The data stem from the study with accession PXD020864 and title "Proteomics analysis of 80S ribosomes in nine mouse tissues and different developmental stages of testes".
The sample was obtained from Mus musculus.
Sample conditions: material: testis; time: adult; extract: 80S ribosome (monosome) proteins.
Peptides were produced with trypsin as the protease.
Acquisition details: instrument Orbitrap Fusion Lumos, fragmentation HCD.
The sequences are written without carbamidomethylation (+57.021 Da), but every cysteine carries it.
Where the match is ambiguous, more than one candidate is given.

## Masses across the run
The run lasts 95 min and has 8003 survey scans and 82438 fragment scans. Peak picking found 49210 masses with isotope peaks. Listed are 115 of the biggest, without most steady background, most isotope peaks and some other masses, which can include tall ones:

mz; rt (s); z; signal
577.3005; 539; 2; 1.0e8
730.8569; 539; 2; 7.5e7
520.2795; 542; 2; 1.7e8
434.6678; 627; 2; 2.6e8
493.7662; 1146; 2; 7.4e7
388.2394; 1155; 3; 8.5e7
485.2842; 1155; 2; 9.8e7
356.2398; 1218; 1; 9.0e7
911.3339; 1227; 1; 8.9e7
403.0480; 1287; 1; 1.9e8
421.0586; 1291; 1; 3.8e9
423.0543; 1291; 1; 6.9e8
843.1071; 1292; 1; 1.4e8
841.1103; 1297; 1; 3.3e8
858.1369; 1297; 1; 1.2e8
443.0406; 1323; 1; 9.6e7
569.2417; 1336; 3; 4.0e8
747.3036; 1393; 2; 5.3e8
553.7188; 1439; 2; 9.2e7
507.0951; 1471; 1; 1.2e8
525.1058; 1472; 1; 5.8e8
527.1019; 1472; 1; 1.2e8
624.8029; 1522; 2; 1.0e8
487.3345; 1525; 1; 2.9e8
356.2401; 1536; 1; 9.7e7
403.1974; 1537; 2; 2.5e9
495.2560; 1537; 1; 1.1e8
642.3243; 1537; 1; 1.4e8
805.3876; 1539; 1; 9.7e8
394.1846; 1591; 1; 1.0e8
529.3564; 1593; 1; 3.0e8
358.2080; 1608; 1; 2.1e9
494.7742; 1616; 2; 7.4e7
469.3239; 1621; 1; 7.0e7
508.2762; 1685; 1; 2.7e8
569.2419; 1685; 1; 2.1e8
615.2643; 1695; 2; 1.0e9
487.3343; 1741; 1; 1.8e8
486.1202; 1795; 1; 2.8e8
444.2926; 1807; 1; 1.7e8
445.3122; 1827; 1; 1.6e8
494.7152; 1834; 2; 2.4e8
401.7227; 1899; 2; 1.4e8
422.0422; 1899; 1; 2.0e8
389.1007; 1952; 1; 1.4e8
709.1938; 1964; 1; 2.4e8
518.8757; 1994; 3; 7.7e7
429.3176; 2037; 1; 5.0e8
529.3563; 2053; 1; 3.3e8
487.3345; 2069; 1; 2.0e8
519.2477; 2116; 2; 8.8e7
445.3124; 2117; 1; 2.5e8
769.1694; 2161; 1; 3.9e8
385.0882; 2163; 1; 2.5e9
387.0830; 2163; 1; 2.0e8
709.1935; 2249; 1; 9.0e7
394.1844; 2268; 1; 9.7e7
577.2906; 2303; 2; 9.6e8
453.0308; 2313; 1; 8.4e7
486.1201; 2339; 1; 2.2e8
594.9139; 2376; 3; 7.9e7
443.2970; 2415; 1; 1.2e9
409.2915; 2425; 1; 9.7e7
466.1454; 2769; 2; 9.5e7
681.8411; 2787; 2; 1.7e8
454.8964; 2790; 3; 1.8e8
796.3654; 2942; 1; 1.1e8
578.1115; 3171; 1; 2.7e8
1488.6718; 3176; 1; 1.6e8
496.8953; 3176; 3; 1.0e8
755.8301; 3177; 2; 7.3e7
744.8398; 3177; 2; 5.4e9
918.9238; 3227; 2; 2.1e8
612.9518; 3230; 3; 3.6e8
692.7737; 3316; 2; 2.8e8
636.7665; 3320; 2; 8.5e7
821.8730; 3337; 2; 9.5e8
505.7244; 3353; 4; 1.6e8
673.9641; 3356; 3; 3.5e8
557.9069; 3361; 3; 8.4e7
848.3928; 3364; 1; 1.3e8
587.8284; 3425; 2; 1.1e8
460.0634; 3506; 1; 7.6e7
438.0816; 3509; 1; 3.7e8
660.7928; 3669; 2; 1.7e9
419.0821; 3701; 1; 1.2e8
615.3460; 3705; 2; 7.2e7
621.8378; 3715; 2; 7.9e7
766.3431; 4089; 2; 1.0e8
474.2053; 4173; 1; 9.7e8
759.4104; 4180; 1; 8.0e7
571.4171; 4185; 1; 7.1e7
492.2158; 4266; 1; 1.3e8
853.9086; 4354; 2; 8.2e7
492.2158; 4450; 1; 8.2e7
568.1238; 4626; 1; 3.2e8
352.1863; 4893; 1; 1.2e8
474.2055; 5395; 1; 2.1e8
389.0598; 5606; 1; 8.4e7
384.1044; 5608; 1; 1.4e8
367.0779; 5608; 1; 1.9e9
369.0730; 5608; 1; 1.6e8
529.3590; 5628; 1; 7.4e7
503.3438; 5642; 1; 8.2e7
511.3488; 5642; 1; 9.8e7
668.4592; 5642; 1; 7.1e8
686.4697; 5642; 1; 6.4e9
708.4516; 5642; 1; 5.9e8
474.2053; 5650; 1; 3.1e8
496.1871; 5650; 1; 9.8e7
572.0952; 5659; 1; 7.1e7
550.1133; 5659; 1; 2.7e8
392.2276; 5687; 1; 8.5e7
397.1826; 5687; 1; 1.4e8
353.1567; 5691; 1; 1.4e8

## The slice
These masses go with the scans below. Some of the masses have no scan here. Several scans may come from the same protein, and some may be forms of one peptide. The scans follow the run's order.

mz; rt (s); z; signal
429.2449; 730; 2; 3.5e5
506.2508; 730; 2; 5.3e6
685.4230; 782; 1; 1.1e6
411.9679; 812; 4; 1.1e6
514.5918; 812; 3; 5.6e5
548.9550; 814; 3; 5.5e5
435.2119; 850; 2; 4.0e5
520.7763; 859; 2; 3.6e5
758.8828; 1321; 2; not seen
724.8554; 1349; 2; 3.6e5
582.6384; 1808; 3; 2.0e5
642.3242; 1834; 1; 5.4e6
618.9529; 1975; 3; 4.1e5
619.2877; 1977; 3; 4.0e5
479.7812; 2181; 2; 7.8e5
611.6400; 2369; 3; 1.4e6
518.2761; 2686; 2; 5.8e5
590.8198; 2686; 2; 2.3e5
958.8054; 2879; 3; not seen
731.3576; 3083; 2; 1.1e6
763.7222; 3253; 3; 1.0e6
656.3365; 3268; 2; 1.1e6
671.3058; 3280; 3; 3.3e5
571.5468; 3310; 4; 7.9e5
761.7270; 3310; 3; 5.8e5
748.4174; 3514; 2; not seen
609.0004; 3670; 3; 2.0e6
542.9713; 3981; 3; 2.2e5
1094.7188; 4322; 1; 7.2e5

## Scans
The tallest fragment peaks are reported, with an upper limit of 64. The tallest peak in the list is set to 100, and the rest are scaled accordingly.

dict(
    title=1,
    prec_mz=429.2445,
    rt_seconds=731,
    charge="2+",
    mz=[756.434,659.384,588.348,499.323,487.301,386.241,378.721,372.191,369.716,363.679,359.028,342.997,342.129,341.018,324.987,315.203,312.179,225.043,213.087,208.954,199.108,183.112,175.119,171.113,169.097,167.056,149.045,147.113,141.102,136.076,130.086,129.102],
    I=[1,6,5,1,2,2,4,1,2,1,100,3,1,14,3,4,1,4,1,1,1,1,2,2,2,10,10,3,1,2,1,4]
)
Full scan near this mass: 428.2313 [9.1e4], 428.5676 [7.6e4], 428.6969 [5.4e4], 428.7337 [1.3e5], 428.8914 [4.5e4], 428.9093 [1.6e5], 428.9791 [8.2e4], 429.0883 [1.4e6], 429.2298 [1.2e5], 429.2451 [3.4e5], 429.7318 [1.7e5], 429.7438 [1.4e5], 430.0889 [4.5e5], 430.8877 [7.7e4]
Annotation: a2 (171.113), y1 (175.119), b2 (199.108), y7-H2O++ (369.716), y7++ (378.721), y4 (487.301), y5 (588.348), y6 (659.384), y7 (756.434)
ID: TPATQAIR
Confidence: strong, 90%

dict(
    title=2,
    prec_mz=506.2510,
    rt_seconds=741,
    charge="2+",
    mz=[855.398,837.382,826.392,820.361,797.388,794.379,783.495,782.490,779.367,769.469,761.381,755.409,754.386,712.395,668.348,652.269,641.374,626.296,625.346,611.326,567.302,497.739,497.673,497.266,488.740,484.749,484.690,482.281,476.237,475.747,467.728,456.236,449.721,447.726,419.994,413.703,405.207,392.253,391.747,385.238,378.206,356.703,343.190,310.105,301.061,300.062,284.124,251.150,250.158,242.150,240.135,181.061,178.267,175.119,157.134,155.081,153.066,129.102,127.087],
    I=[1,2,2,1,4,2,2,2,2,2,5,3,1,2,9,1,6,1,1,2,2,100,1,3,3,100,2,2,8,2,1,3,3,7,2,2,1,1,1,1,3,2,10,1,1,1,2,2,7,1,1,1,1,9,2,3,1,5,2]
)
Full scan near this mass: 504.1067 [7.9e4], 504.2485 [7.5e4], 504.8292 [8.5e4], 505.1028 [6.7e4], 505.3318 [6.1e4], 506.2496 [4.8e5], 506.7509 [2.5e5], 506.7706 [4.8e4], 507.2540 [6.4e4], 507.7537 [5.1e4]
Annotation: y1 (175.119), y4++ (250.158), internal-PEG (284.124), y6++ (343.190), y8-NH3++ (447.726), y8++ (456.236), y4-NH3 (482.281), precursor-NH3++ (497.739), y5-NH3 (611.326), b6-NH3 (652.269), y6-NH3 (668.348), y7-NH3 (797.388), b8-NH3 (820.361), b8 (837.382)
ID: [+43.0058]-GPEGERPAR
Confidence: strong, 85%

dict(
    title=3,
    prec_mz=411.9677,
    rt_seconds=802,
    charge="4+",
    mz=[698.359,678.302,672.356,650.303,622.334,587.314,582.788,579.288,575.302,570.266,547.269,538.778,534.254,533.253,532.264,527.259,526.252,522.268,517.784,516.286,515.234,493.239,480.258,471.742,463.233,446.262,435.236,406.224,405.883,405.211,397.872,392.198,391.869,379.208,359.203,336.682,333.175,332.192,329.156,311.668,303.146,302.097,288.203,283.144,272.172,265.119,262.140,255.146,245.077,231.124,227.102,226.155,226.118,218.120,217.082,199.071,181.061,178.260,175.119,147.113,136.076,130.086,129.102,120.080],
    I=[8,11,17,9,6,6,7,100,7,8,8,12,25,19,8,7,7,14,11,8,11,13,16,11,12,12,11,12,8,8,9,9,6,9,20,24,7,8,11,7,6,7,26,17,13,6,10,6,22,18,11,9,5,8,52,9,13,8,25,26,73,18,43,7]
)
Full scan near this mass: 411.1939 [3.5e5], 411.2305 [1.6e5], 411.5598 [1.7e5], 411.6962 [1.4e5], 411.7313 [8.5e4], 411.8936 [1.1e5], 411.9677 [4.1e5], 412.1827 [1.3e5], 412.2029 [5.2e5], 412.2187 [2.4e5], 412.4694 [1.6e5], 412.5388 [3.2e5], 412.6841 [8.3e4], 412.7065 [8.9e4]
Annotation: y1-H2O (129.102), y1-NH3 (130.086), y1 (147.113), b2-H2O (226.118), b2-NH3 (227.102), y2 (262.140), y3 (333.175), y6++ (336.682), y7++ (405.211), y4 (446.262), b4-NH3 (463.233), b4 (480.258), y9++ (517.784), y5 (575.302), y6 (672.356)
ID: KDVHMPKHPELADK
Confidence: very strong, 99%

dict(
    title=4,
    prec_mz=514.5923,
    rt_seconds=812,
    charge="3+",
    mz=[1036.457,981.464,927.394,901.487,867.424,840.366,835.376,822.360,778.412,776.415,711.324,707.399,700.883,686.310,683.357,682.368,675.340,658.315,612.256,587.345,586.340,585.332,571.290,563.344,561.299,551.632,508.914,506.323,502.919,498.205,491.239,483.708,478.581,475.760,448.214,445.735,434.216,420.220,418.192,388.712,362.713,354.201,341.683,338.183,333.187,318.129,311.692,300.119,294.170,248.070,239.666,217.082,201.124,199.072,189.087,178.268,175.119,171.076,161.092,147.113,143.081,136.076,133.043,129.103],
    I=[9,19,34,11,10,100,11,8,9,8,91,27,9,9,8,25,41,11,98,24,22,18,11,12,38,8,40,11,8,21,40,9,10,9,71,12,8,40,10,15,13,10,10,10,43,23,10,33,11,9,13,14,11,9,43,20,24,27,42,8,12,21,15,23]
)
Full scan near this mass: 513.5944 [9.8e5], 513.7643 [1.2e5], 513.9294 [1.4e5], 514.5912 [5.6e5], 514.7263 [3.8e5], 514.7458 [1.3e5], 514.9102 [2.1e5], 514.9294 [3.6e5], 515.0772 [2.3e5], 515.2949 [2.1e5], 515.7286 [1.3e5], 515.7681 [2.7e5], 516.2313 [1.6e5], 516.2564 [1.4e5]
Annotation: C(cam) immonium (133.043), y1 (175.119), b2 (294.170), y3 (333.187), b7++ (354.201), y7++ (418.192), b8++ (434.216), y4 (448.214), b9++ (491.239), b4 (506.323), precursor-NH3+++ (508.914), y5 (561.299), b5 (563.344), y6-NH3 (658.315), y6 (675.340), b7 (707.399), y7 (835.376), b8 (867.424), b9 (981.464), y10 (1036.457)
ID: HRVIGSGCNLDSAR
Confidence: very strong, 99%
Likely also present: TSEVNCYR (2+, m/z 514.73): b2 (189.087), b3 (318.129), y2 (338.183), y4 (612.256), y5 (711.324), y6 (840.366), y7 (927.394)

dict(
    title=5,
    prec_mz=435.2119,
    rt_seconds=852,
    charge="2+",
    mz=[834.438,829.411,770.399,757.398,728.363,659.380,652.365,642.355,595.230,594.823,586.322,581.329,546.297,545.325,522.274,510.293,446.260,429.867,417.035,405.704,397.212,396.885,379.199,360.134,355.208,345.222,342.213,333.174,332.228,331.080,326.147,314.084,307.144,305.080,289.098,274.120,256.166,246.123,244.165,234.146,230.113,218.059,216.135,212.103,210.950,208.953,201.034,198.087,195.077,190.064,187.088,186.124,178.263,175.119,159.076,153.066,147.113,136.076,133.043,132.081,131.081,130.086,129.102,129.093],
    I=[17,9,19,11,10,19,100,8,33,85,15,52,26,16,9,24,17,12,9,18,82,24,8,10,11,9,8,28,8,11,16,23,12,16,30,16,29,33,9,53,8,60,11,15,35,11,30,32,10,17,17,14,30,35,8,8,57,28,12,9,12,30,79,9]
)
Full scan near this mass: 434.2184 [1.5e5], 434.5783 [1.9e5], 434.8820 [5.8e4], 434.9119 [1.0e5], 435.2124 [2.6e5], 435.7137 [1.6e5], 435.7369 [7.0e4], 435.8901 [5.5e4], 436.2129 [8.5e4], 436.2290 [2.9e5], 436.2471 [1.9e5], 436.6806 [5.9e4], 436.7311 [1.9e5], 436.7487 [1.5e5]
Annotation: y1-H2O (129.102), y1-NH3 (130.086), C(cam) immonium (133.043), Y immonium (136.076), y1 (147.113), a2 (190.064), y2-H2O (216.135), b2 (218.059), y2 (234.146), internal-AAI (256.166), b3 (289.098), b4 (360.134), y3-H2O (379.199), y3 (397.212), y4 (510.293), y5 (581.329), y6 (652.365)
ID: GCAAIYSK
Confidence: very strong, 99%

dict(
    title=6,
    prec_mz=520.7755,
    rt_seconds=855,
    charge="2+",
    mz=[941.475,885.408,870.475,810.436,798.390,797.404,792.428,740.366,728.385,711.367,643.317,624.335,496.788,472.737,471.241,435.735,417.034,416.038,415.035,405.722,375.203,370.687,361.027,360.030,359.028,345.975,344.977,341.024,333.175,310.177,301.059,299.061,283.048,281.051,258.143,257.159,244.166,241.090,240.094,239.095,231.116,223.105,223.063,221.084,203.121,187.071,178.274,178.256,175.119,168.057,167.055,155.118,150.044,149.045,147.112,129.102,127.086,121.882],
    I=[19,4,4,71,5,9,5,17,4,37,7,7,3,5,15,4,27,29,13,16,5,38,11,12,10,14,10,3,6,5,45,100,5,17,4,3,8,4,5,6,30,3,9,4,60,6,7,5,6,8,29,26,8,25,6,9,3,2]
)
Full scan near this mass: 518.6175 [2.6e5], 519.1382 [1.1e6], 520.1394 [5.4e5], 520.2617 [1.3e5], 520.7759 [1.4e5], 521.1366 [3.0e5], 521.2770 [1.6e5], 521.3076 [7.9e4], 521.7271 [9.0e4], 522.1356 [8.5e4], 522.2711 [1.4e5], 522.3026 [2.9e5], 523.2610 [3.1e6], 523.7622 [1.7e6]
Annotation: y1-H2O (129.102), y1 (147.112), a2 (203.121), b2 (231.116), y2-H2O (258.143), y3 (333.175), y7++ (405.722), y8++ (471.241), y5 (624.335), y6 (711.367), y7-H2O (792.428), y7 (810.436), y8 (941.475)
ID: VMVSYKGEK
Confidence: very strong, 99%

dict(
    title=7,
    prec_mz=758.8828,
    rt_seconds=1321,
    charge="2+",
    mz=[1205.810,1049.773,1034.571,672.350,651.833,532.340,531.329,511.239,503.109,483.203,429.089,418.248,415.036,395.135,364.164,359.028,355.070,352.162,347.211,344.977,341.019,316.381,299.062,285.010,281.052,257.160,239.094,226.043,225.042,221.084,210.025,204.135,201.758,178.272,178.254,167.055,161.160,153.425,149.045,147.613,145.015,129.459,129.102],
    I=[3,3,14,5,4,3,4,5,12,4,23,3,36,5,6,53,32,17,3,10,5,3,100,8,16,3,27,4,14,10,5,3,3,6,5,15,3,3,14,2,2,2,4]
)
Annotation: y1-H2O (129.102), b3 (352.162), b4 (483.203), y11++ (651.833), y6 (672.350), y9 (1034.571)
ID: DVHMPKHPELADK
Confidence: strong, 90%

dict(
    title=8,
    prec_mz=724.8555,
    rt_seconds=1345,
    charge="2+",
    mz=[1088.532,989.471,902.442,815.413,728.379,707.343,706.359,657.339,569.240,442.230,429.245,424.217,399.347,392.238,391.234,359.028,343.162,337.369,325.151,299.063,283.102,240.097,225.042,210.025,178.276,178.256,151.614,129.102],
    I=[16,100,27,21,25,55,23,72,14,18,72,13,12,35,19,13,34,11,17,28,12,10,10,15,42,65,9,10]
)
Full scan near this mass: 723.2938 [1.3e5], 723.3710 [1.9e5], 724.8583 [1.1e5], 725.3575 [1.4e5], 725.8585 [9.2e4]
Annotation: y1-H2O (129.102), b4-H2O (343.162), y5 (429.245), b5-H2O (442.230), y7 (657.339), y8 (728.379), y9 (815.413), y10 (902.442), y11 (989.471), y12 (1088.532)
ID: SATTVSSSAPMPAGGK
Confidence: strong, 90%

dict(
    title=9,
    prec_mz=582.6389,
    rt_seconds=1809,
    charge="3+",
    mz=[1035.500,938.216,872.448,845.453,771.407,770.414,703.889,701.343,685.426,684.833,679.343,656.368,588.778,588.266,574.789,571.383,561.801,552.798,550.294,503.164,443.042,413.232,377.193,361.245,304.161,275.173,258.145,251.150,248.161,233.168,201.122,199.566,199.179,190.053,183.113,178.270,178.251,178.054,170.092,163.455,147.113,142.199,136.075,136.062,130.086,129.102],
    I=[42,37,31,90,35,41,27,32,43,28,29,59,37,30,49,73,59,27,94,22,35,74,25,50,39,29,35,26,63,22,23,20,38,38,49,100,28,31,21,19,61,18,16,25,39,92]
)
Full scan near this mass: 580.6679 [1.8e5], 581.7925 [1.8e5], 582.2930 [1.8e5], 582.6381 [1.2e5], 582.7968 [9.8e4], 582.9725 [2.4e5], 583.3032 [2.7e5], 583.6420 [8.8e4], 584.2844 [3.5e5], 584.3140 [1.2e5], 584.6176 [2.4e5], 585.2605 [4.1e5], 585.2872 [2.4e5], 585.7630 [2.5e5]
Annotation: y1-H2O (129.102), y1-NH3 (130.086), y1 (147.113), y2 (248.161), y3 (361.245), b6-NH3++ (377.193), y5 (571.383), b9++ (588.266), b5 (656.368), b11-NH3++ (684.833), y6 (685.426), b6 (770.414), y7 (845.453)
ID: RKELENMCNPIITK
Confidence: very strong, 99%

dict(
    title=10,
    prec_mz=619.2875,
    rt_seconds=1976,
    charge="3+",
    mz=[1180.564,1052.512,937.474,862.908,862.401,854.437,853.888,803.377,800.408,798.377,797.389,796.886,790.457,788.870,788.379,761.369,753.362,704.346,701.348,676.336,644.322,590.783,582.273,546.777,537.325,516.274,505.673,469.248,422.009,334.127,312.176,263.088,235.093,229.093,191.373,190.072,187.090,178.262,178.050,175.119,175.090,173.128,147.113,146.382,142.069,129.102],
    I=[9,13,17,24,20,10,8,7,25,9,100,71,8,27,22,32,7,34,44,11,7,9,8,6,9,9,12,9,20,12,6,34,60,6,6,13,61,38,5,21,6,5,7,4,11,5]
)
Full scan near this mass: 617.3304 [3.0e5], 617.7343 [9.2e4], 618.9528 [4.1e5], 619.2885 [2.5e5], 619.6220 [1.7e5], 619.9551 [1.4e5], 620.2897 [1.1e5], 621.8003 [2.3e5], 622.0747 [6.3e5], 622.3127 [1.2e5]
Annotation: y1 (175.119), internal-NGG (229.093), a2 (235.093), b2 (263.088), y2 (312.176), b3 (334.127), y8++ (469.248), y4 (516.274), y10-NH3++ (582.273), y10++ (590.783), y5 (644.322), y6 (701.348), y13++ (704.346), y14++ (761.369), y15-NH3++ (788.379), y15++ (796.886), y15++ M+1 (797.389), y7 (800.408), y16-NH3++ (853.888), y16++ (862.401), y16++ M+1 (862.908), y8 (937.474), y9 (1052.512), y10 (1180.564)
ID: MMANGGIQDHVGQGFHR at M+1
Confidence: very strong, 99%

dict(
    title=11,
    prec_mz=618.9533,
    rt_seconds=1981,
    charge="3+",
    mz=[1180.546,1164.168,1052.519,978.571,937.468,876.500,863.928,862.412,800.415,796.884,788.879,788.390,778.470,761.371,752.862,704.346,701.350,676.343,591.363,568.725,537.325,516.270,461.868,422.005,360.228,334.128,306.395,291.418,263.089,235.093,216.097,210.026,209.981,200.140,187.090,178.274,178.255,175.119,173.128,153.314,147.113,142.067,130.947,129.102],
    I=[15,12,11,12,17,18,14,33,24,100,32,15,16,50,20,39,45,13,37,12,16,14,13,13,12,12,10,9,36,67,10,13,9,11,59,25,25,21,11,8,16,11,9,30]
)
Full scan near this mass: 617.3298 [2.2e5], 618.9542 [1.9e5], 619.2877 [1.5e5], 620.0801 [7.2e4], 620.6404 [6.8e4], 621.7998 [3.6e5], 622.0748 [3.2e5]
Annotation: y1 (175.119), a2 (235.093), b2 (263.089), b3 (334.128), y4 (516.270), y6 (701.350), y13++ (704.346), y14-NH3++ (752.862), y14++ (761.371), y15++ (796.884), y7 (800.415), y16++ (862.412), y8 (937.468), y9 (1052.519), y10 (1180.546)
ID: MMANGGIQDHVGQGFHR
Confidence: very strong, 99%

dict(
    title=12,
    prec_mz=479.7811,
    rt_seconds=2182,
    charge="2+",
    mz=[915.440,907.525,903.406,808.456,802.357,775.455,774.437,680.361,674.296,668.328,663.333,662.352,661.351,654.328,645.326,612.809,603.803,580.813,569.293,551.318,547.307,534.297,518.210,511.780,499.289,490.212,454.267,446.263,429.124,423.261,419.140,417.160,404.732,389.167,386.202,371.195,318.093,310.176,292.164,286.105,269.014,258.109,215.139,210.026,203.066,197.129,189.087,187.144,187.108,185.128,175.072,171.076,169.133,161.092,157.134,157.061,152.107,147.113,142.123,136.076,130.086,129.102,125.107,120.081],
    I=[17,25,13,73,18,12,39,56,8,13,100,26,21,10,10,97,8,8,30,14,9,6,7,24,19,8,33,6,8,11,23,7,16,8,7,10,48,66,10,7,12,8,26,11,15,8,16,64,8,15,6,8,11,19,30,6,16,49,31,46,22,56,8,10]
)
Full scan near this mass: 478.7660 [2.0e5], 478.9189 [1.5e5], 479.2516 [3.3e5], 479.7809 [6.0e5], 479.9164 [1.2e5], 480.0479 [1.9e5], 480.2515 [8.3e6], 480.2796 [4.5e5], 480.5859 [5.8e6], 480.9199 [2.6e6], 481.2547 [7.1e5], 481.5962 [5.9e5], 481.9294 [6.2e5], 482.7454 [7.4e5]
Annotation: y1-H2O (129.102), y1-NH3 (130.086), y1 (147.113), a2 (157.134), b2 (185.128), y4 (446.263), y5 (547.307), y6 (661.351), y7 (774.437)
ID: ALLNTGLEK
Confidence: strong, 90%

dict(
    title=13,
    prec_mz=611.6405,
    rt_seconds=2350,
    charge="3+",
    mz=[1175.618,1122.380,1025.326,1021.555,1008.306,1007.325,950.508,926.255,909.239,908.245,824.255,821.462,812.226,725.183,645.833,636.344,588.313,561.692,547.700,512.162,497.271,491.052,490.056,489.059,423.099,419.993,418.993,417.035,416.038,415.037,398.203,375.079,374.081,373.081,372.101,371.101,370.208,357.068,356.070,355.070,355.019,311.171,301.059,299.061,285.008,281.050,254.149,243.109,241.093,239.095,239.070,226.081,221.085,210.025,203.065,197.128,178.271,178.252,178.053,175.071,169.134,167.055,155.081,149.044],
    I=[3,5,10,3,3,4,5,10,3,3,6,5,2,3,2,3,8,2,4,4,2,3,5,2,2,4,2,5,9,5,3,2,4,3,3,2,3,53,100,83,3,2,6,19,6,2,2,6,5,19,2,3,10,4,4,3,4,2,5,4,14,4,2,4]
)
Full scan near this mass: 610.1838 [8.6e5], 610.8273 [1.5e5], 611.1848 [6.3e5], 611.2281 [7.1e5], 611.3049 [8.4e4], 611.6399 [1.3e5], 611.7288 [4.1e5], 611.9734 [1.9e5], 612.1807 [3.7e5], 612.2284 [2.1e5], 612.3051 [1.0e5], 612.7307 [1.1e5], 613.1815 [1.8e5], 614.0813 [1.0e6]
Annotation: b2-NH3 (226.081), b2 (243.109), y10++ (588.313), y5 (636.344), y8 (950.508), y10 (1175.618)
ID: NQVAMNPQNTVFDAKR
Confidence: strong, 90%

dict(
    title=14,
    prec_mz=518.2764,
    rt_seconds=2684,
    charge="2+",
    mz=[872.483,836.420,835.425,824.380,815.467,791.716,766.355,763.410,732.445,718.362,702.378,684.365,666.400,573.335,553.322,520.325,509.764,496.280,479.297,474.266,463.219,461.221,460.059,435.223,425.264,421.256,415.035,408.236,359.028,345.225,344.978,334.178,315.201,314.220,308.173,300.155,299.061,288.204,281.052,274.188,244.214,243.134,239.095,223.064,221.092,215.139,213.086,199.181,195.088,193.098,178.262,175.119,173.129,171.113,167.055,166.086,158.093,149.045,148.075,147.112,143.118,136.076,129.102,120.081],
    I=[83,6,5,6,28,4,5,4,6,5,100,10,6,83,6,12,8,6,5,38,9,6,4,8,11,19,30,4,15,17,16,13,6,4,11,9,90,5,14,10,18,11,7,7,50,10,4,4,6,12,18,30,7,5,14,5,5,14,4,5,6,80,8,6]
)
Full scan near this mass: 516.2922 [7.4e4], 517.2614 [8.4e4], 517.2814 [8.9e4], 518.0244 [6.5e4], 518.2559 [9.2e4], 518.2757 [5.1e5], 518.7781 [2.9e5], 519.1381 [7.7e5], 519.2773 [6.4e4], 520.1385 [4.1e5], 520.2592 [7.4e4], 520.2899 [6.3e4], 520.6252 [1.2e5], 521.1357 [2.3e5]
Annotation: Y immonium (136.076), internal-GL-CO (143.118), y1-NH3 (158.093), internal-GL (171.113), y1 (175.119), a2 (193.098), internal-LE-CO (215.139), b2 (221.092), internal-LE (243.134), y2 (274.188), internal-GLE (300.155), b3 (334.178), y3 (345.225), y7++ (408.236), a4 (435.223), b4 (463.219), y4 (474.266), precursor-NH3++ (509.764), y5 (573.335), y6-H2O (684.365), y6 (702.378), y7 (815.467), y8 (872.483)
ID: YGLEVEAVR
Confidence: very strong, 99%

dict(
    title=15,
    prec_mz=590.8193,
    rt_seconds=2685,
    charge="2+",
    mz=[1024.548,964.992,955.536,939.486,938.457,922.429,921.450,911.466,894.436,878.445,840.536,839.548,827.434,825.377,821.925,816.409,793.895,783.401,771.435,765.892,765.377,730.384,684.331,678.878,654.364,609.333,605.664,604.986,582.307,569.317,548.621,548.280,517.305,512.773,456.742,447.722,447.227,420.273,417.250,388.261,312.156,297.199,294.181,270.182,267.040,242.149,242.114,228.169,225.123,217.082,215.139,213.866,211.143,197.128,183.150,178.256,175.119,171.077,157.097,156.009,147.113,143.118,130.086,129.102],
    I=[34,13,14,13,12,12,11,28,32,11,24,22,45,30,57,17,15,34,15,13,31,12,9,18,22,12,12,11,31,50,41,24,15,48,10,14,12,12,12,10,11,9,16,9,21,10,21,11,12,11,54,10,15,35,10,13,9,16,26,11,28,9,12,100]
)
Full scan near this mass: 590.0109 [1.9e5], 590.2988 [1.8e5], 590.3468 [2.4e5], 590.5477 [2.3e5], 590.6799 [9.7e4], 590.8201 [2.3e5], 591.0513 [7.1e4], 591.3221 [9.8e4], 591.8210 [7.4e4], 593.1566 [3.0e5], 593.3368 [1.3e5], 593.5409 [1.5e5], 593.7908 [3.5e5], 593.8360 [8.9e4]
Annotation: a1 (129.102), y1-NH3 (130.086), y1 (147.113), b1 (157.097), b2 (270.182), y3 (388.261), y7-H2O++ (447.227), y7-NH3++ (447.722), y8++ (512.773), y4 (517.305), precursor-NH3++ (582.307), y5 (654.364), y6-H2O (765.377), y6 (783.401), y7-NH3 (894.436), y7 (911.466), b7 (921.450), y8 (1024.548)
ID: [+43.0058]-ILQEHEQIK
Confidence: strong, 85%

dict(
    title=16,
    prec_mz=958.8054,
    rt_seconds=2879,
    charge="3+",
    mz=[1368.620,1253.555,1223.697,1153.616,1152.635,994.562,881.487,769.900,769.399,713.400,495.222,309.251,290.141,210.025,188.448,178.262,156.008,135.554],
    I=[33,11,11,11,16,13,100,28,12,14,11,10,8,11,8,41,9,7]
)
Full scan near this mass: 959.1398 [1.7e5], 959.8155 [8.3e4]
Annotation: y7 (713.400), y9 (881.487), y10 (994.562), y12 (1152.635), y13 (1223.697), b14 (1368.620)
ID: NSPSPKPMGTAQGDPGEAGTLPAPEAAGIR
Confidence: weak, 60%

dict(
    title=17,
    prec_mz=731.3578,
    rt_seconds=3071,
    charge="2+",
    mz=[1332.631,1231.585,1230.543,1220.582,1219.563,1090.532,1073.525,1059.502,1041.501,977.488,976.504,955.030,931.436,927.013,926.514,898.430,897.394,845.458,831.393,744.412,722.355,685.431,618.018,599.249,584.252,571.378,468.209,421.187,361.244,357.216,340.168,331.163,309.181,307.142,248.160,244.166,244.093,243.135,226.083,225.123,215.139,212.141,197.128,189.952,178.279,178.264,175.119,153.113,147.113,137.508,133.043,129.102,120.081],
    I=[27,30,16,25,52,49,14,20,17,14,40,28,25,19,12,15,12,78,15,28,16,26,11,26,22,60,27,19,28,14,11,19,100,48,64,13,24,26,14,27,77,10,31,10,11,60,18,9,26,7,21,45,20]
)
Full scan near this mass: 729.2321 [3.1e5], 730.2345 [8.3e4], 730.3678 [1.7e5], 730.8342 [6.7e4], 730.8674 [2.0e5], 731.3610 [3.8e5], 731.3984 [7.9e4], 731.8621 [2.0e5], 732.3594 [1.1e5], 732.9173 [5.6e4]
Against scan 9, the neutral mass is about 284.19 Da lighter. Shared peaks include that scan's y1, y2, y3, y5, y6 and y7.
Annotation: y1-H2O (129.102), C(cam) immonium (133.043), y1 (147.113), a2 (215.139), b2-H2O (225.123), internal-EN-H2O (226.083), b2 (243.135), internal-EN (244.093), y2 (248.160), y3 (361.244), b4-H2O (468.209), y5 (571.378), b5-H2O (599.249), y6 (685.431), precursor-H2O++ (722.355), y7 (845.458), y8 (976.504), y9-NH3 (1073.525), y9 (1090.532), y10 (1219.563)
ID: ELENMCNPIITK
Confidence: very strong, 99%

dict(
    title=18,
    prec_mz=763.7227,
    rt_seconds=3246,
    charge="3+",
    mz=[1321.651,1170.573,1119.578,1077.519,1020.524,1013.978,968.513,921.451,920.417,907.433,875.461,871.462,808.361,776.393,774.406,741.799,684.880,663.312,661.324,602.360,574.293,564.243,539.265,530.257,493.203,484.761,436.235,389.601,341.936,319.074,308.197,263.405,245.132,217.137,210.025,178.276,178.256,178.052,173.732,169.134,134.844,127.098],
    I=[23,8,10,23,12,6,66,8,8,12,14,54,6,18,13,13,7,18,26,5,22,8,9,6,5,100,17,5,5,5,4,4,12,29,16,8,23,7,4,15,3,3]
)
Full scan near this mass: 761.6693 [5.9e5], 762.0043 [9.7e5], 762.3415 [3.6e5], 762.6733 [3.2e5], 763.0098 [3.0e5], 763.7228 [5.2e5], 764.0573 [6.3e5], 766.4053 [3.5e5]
Annotation: a2 (217.137), b2 (245.132), internal-PPL (308.197), y8++ (436.235), y9++ (484.761), internal-PEEH (493.203), internal-PEEHA (564.243), y5 (574.293), y6 (661.324), internal-PEEHAV (663.312), y7 (774.406), b7 (808.361), y8 (871.462), b8 (907.433), y9 (968.513), b9 (1020.524), b10 (1119.578), y11 (1170.573), b12 (1321.651)
ID: IMPEEHAVLVSDPPLSPTSNR
Confidence: very strong, 99%

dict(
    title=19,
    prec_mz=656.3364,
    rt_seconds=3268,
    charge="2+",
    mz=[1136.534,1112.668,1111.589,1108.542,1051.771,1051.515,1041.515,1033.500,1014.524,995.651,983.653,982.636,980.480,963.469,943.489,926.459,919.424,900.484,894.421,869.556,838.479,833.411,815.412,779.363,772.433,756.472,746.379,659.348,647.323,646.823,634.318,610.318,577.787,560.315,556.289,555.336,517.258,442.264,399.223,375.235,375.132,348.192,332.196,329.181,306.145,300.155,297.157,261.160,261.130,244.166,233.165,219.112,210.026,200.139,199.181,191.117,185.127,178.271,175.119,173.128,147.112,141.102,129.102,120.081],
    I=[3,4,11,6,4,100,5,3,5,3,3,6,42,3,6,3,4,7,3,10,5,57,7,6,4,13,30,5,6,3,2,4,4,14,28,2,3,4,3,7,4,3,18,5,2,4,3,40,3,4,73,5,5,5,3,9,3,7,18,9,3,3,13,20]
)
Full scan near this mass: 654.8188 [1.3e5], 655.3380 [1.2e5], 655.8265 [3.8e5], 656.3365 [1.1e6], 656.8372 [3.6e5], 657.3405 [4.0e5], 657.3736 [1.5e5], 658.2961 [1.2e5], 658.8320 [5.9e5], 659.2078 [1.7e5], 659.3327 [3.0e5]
Annotation: F immonium (120.081), y1 (175.119), internal-AF-CO (191.117), internal-AF (219.112), a2 (233.165), b2 (261.160), internal-AFS (306.145), internal-QSL (329.181), b3 (332.196), y3 (375.235), y10-H2O++ (517.258), y5 (560.315), y7 (746.379), y8 (833.411), b9-H2O (919.424), y9 (980.480), y10-H2O (1033.500), y10 (1051.515)
ID: FIAFSGEGQSLR
Confidence: very strong, 99%
Likely also present: LADIQIEQLNR (2+, m/z 656.86): b2 (185.127), b3 (300.155), y5 (659.348), y6 (772.433), y7 (900.484)

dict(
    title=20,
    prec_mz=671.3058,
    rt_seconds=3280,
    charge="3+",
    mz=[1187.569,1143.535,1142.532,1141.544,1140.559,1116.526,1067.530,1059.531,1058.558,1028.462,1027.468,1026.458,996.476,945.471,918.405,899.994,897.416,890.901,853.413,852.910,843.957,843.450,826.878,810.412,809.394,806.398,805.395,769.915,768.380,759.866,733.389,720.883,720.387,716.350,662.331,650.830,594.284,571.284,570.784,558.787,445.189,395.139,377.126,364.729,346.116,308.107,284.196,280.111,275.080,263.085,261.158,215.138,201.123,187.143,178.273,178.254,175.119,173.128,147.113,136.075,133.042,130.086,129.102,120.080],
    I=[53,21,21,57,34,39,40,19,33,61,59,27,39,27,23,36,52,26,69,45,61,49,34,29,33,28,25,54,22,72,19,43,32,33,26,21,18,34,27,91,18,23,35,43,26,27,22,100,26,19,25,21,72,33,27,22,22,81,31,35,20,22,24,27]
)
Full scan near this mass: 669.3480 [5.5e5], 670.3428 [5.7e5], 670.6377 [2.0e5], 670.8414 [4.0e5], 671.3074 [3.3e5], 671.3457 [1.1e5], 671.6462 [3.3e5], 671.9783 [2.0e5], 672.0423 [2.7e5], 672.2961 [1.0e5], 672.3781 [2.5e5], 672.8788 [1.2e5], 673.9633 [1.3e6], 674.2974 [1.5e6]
Annotation: F immonium (120.080), y1-H2O (129.102), y1-NH3 (130.086), a1 (133.042), y1 (147.113), a2 (280.111), b2 (308.107), b3-H2O (377.126), b3 (395.139), y11++ (594.284), y12++ (650.830), y13++ (716.350), y6 (733.389), y14++ (759.866), y15++ (809.394), y16++ (852.910), y16++ M+1 (853.413), y10 (1116.526), y11 (1187.569)
ID: CFSVSMLAGPNDRSDVEK
Confidence: strong, 90%
Likely also present: NCAVEFNFGQR (2+, m/z 671.30): y1 (175.119), b2 (275.080), b3 (346.116), b4 (445.189), y6 (768.380), y9 (1067.530)

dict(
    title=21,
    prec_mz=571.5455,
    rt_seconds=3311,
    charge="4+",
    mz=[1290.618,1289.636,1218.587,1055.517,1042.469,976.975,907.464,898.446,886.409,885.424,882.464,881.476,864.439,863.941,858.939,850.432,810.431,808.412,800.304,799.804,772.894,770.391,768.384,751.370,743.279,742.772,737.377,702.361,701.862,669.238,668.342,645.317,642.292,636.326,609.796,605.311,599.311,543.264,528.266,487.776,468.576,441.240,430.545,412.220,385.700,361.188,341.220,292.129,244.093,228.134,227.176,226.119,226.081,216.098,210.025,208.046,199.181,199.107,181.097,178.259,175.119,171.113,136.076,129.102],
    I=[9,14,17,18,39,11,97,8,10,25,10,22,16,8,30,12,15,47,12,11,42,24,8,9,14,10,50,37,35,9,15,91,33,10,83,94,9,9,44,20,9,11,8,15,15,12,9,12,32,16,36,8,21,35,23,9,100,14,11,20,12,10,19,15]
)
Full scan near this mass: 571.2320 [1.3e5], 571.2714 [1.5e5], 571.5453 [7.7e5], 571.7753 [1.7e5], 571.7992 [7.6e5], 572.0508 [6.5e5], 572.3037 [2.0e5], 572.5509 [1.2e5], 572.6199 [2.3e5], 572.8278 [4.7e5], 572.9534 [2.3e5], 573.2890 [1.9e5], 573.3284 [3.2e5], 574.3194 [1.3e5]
Annotation: Y immonium (136.076), internal-GL (171.113), y1 (175.119), y3++ (181.097), internal-PT (199.107), a2 (199.181), internal-NE-CO (216.098), internal-NE-H2O (226.081), b2 (227.176), internal-IN (228.134), internal-NE (244.093), internal-AYG (292.129), b3 (341.220), y3 (361.188), y7++ (385.700), internal-PTAAA (412.220), y12+++ (430.545), y10++ (528.266), y18+++ (605.311), y11++ (609.796), y6 (642.292), y12++ (645.317), y13++ (701.862), y13++ M+1 (702.361), y14++ (737.377), y7 (770.391), y15++ (772.894), y16++ (808.412), b8 (810.431), y17-NH3++ (850.432), y17++ (858.939), b9-NH3 (864.439), b9 (881.476), y8 (885.424), y18-H2O++ (898.446), y18++ (907.464), y10 (1055.517), y11 (1218.587), y12 (1289.636)
ID: IINEPTAAAIAYGLDKGSHGER
Confidence: very strong, 99%

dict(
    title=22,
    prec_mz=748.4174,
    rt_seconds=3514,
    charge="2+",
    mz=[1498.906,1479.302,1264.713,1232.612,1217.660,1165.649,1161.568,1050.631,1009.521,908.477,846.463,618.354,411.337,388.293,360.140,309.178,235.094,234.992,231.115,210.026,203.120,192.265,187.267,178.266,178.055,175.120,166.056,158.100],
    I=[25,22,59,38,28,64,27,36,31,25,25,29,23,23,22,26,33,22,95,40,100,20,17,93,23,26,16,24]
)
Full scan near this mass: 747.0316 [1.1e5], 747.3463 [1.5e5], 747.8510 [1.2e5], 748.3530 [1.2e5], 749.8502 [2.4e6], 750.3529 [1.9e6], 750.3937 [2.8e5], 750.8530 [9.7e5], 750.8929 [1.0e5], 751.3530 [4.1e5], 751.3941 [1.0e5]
Annotation: a2 (203.120), b2 (231.115), y3 (388.293), y9 (1050.631), y10 (1165.649), y11 (1264.713)
ID: MVVDSAYEVIKLK at M+1
Confidence: strong, 85%

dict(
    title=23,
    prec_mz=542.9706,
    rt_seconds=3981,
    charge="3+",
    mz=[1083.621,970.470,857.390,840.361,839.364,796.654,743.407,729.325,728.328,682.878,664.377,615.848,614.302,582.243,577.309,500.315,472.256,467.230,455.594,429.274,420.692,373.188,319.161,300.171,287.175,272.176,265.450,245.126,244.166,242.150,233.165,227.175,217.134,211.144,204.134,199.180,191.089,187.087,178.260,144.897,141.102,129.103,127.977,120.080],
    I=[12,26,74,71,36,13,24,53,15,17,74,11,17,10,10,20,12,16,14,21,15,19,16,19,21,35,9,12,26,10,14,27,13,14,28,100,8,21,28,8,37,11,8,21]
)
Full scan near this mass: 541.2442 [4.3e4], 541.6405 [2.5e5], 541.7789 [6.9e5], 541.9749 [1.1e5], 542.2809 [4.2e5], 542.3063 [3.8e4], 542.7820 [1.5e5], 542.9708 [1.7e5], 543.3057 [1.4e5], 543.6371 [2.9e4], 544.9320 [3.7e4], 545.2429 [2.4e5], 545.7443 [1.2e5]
Annotation: F immonium (120.080), y1-H2O (129.103), y5-NH3++ (242.150), y2 (244.166), a2 (272.176), b2 (300.171), internal-PFQ (373.188), internal-PFQV (472.256), y5 (500.315), y11++ (615.848), y12++ (664.377), y7 (743.407), y10 (1083.621)
ID: LWPFQVINEAGKPK
Confidence: very strong, 99%

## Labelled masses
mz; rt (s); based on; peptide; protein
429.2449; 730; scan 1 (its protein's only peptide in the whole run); TPATQAIR; Mex3d (rests on one peptide)
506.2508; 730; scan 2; [+43.0058]-GPEGERPAR; Rps10
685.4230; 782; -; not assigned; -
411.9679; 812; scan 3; KDVHMPKHPELADK; Rps10
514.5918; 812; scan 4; HRVIGSGCNLDSAR; Ldhb
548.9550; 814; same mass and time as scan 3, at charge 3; KDVHMPKHPELADK; Rps10
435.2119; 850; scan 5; GCAAIYSK; Actl7b
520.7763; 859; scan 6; VMVSYKGEK; Hspa1l
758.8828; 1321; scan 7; DVHMPKHPELADK; Rps10
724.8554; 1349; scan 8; SATTVSSSAPMPAGGK; Spata20
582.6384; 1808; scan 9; RKELENMCNPIITK; Hspa1l
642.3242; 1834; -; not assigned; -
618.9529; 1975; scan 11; MMANGGIQDHVGQGFHR; Spata20
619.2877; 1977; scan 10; MMANGGIQDHVGQGFHR at M+1; Spata20
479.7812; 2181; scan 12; ALLNTGLEK; Spata20
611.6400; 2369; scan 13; NQVAMNPQNTVFDAKR; Hspa1l
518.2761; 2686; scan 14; YGLEVEAVR; Spata20
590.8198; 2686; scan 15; [+43.0058]-ILQEHEQIK; Eif3a
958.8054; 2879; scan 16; NSPSPKPMGTAQGDPGEAGTLPAPEAAGIR (uncertain); Actl7b, if the peptide is right
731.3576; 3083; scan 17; ELENMCNPIITK; Hspa1l
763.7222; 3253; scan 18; IMPEEHAVLVSDPPLSPTSNR; Actl7b
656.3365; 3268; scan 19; FIAFSGEGQSLR; Ufd1
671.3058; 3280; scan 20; CFSVSMLAGPNDRSDVEK; Ufd1
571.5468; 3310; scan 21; IINEPTAAAIAYGLDKGSHGER; Hspa1l
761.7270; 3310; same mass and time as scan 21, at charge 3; IINEPTAAAIAYGLDKGSHGER; Hspa1l
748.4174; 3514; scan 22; MVVDSAYEVIKLK at M+1; Ldhb
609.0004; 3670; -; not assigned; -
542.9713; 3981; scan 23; LWPFQVINEAGKPK; Hspa1l
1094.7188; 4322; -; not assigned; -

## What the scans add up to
- Scans 2, 3 and 7: 3 peptides of Small ribosomal subunit protein eS10 (Rps10, P63325). These scans cover residues 25-38 and 108-116 of its 165 residues.
- Scans 4 and 22: 2 peptides of L-lactate dehydrogenase B chain (Ldhb, P16125). These scans cover residues 157-170 and 234-246 of its 334 residues.
- Scans 5 and 18: 2 peptides of Actin-like protein 7B (Actl7b, Q9QY83). These scans cover residues 143-163 and 410-417 of its 418 residues. Scan 16 may belong here too.
- Scans 6, 9, 13, 17, 21 and 23: 6 peptides of Heat shock 70 kDa protein 1-like (Hspa1l, P16627). These scans cover residues 59-74, 91-113, 174-195 and 598-611 of its 641 residues.
- Scans 8, 10, 11, 12 and 14: 4 peptides of Spermatogenesis-associated protein 20 (Spata20, Q80YT5). These scans cover residues 36-51, 307-323 and 474-491 of its 790 residues.
- Scans 19 and 20: 2 peptides of Ubiquitin recognition factor in ER-associated degradation protein 1 (Ufd1, P70362). These scans cover residues 25-42 and 290-301 of its 307 residues.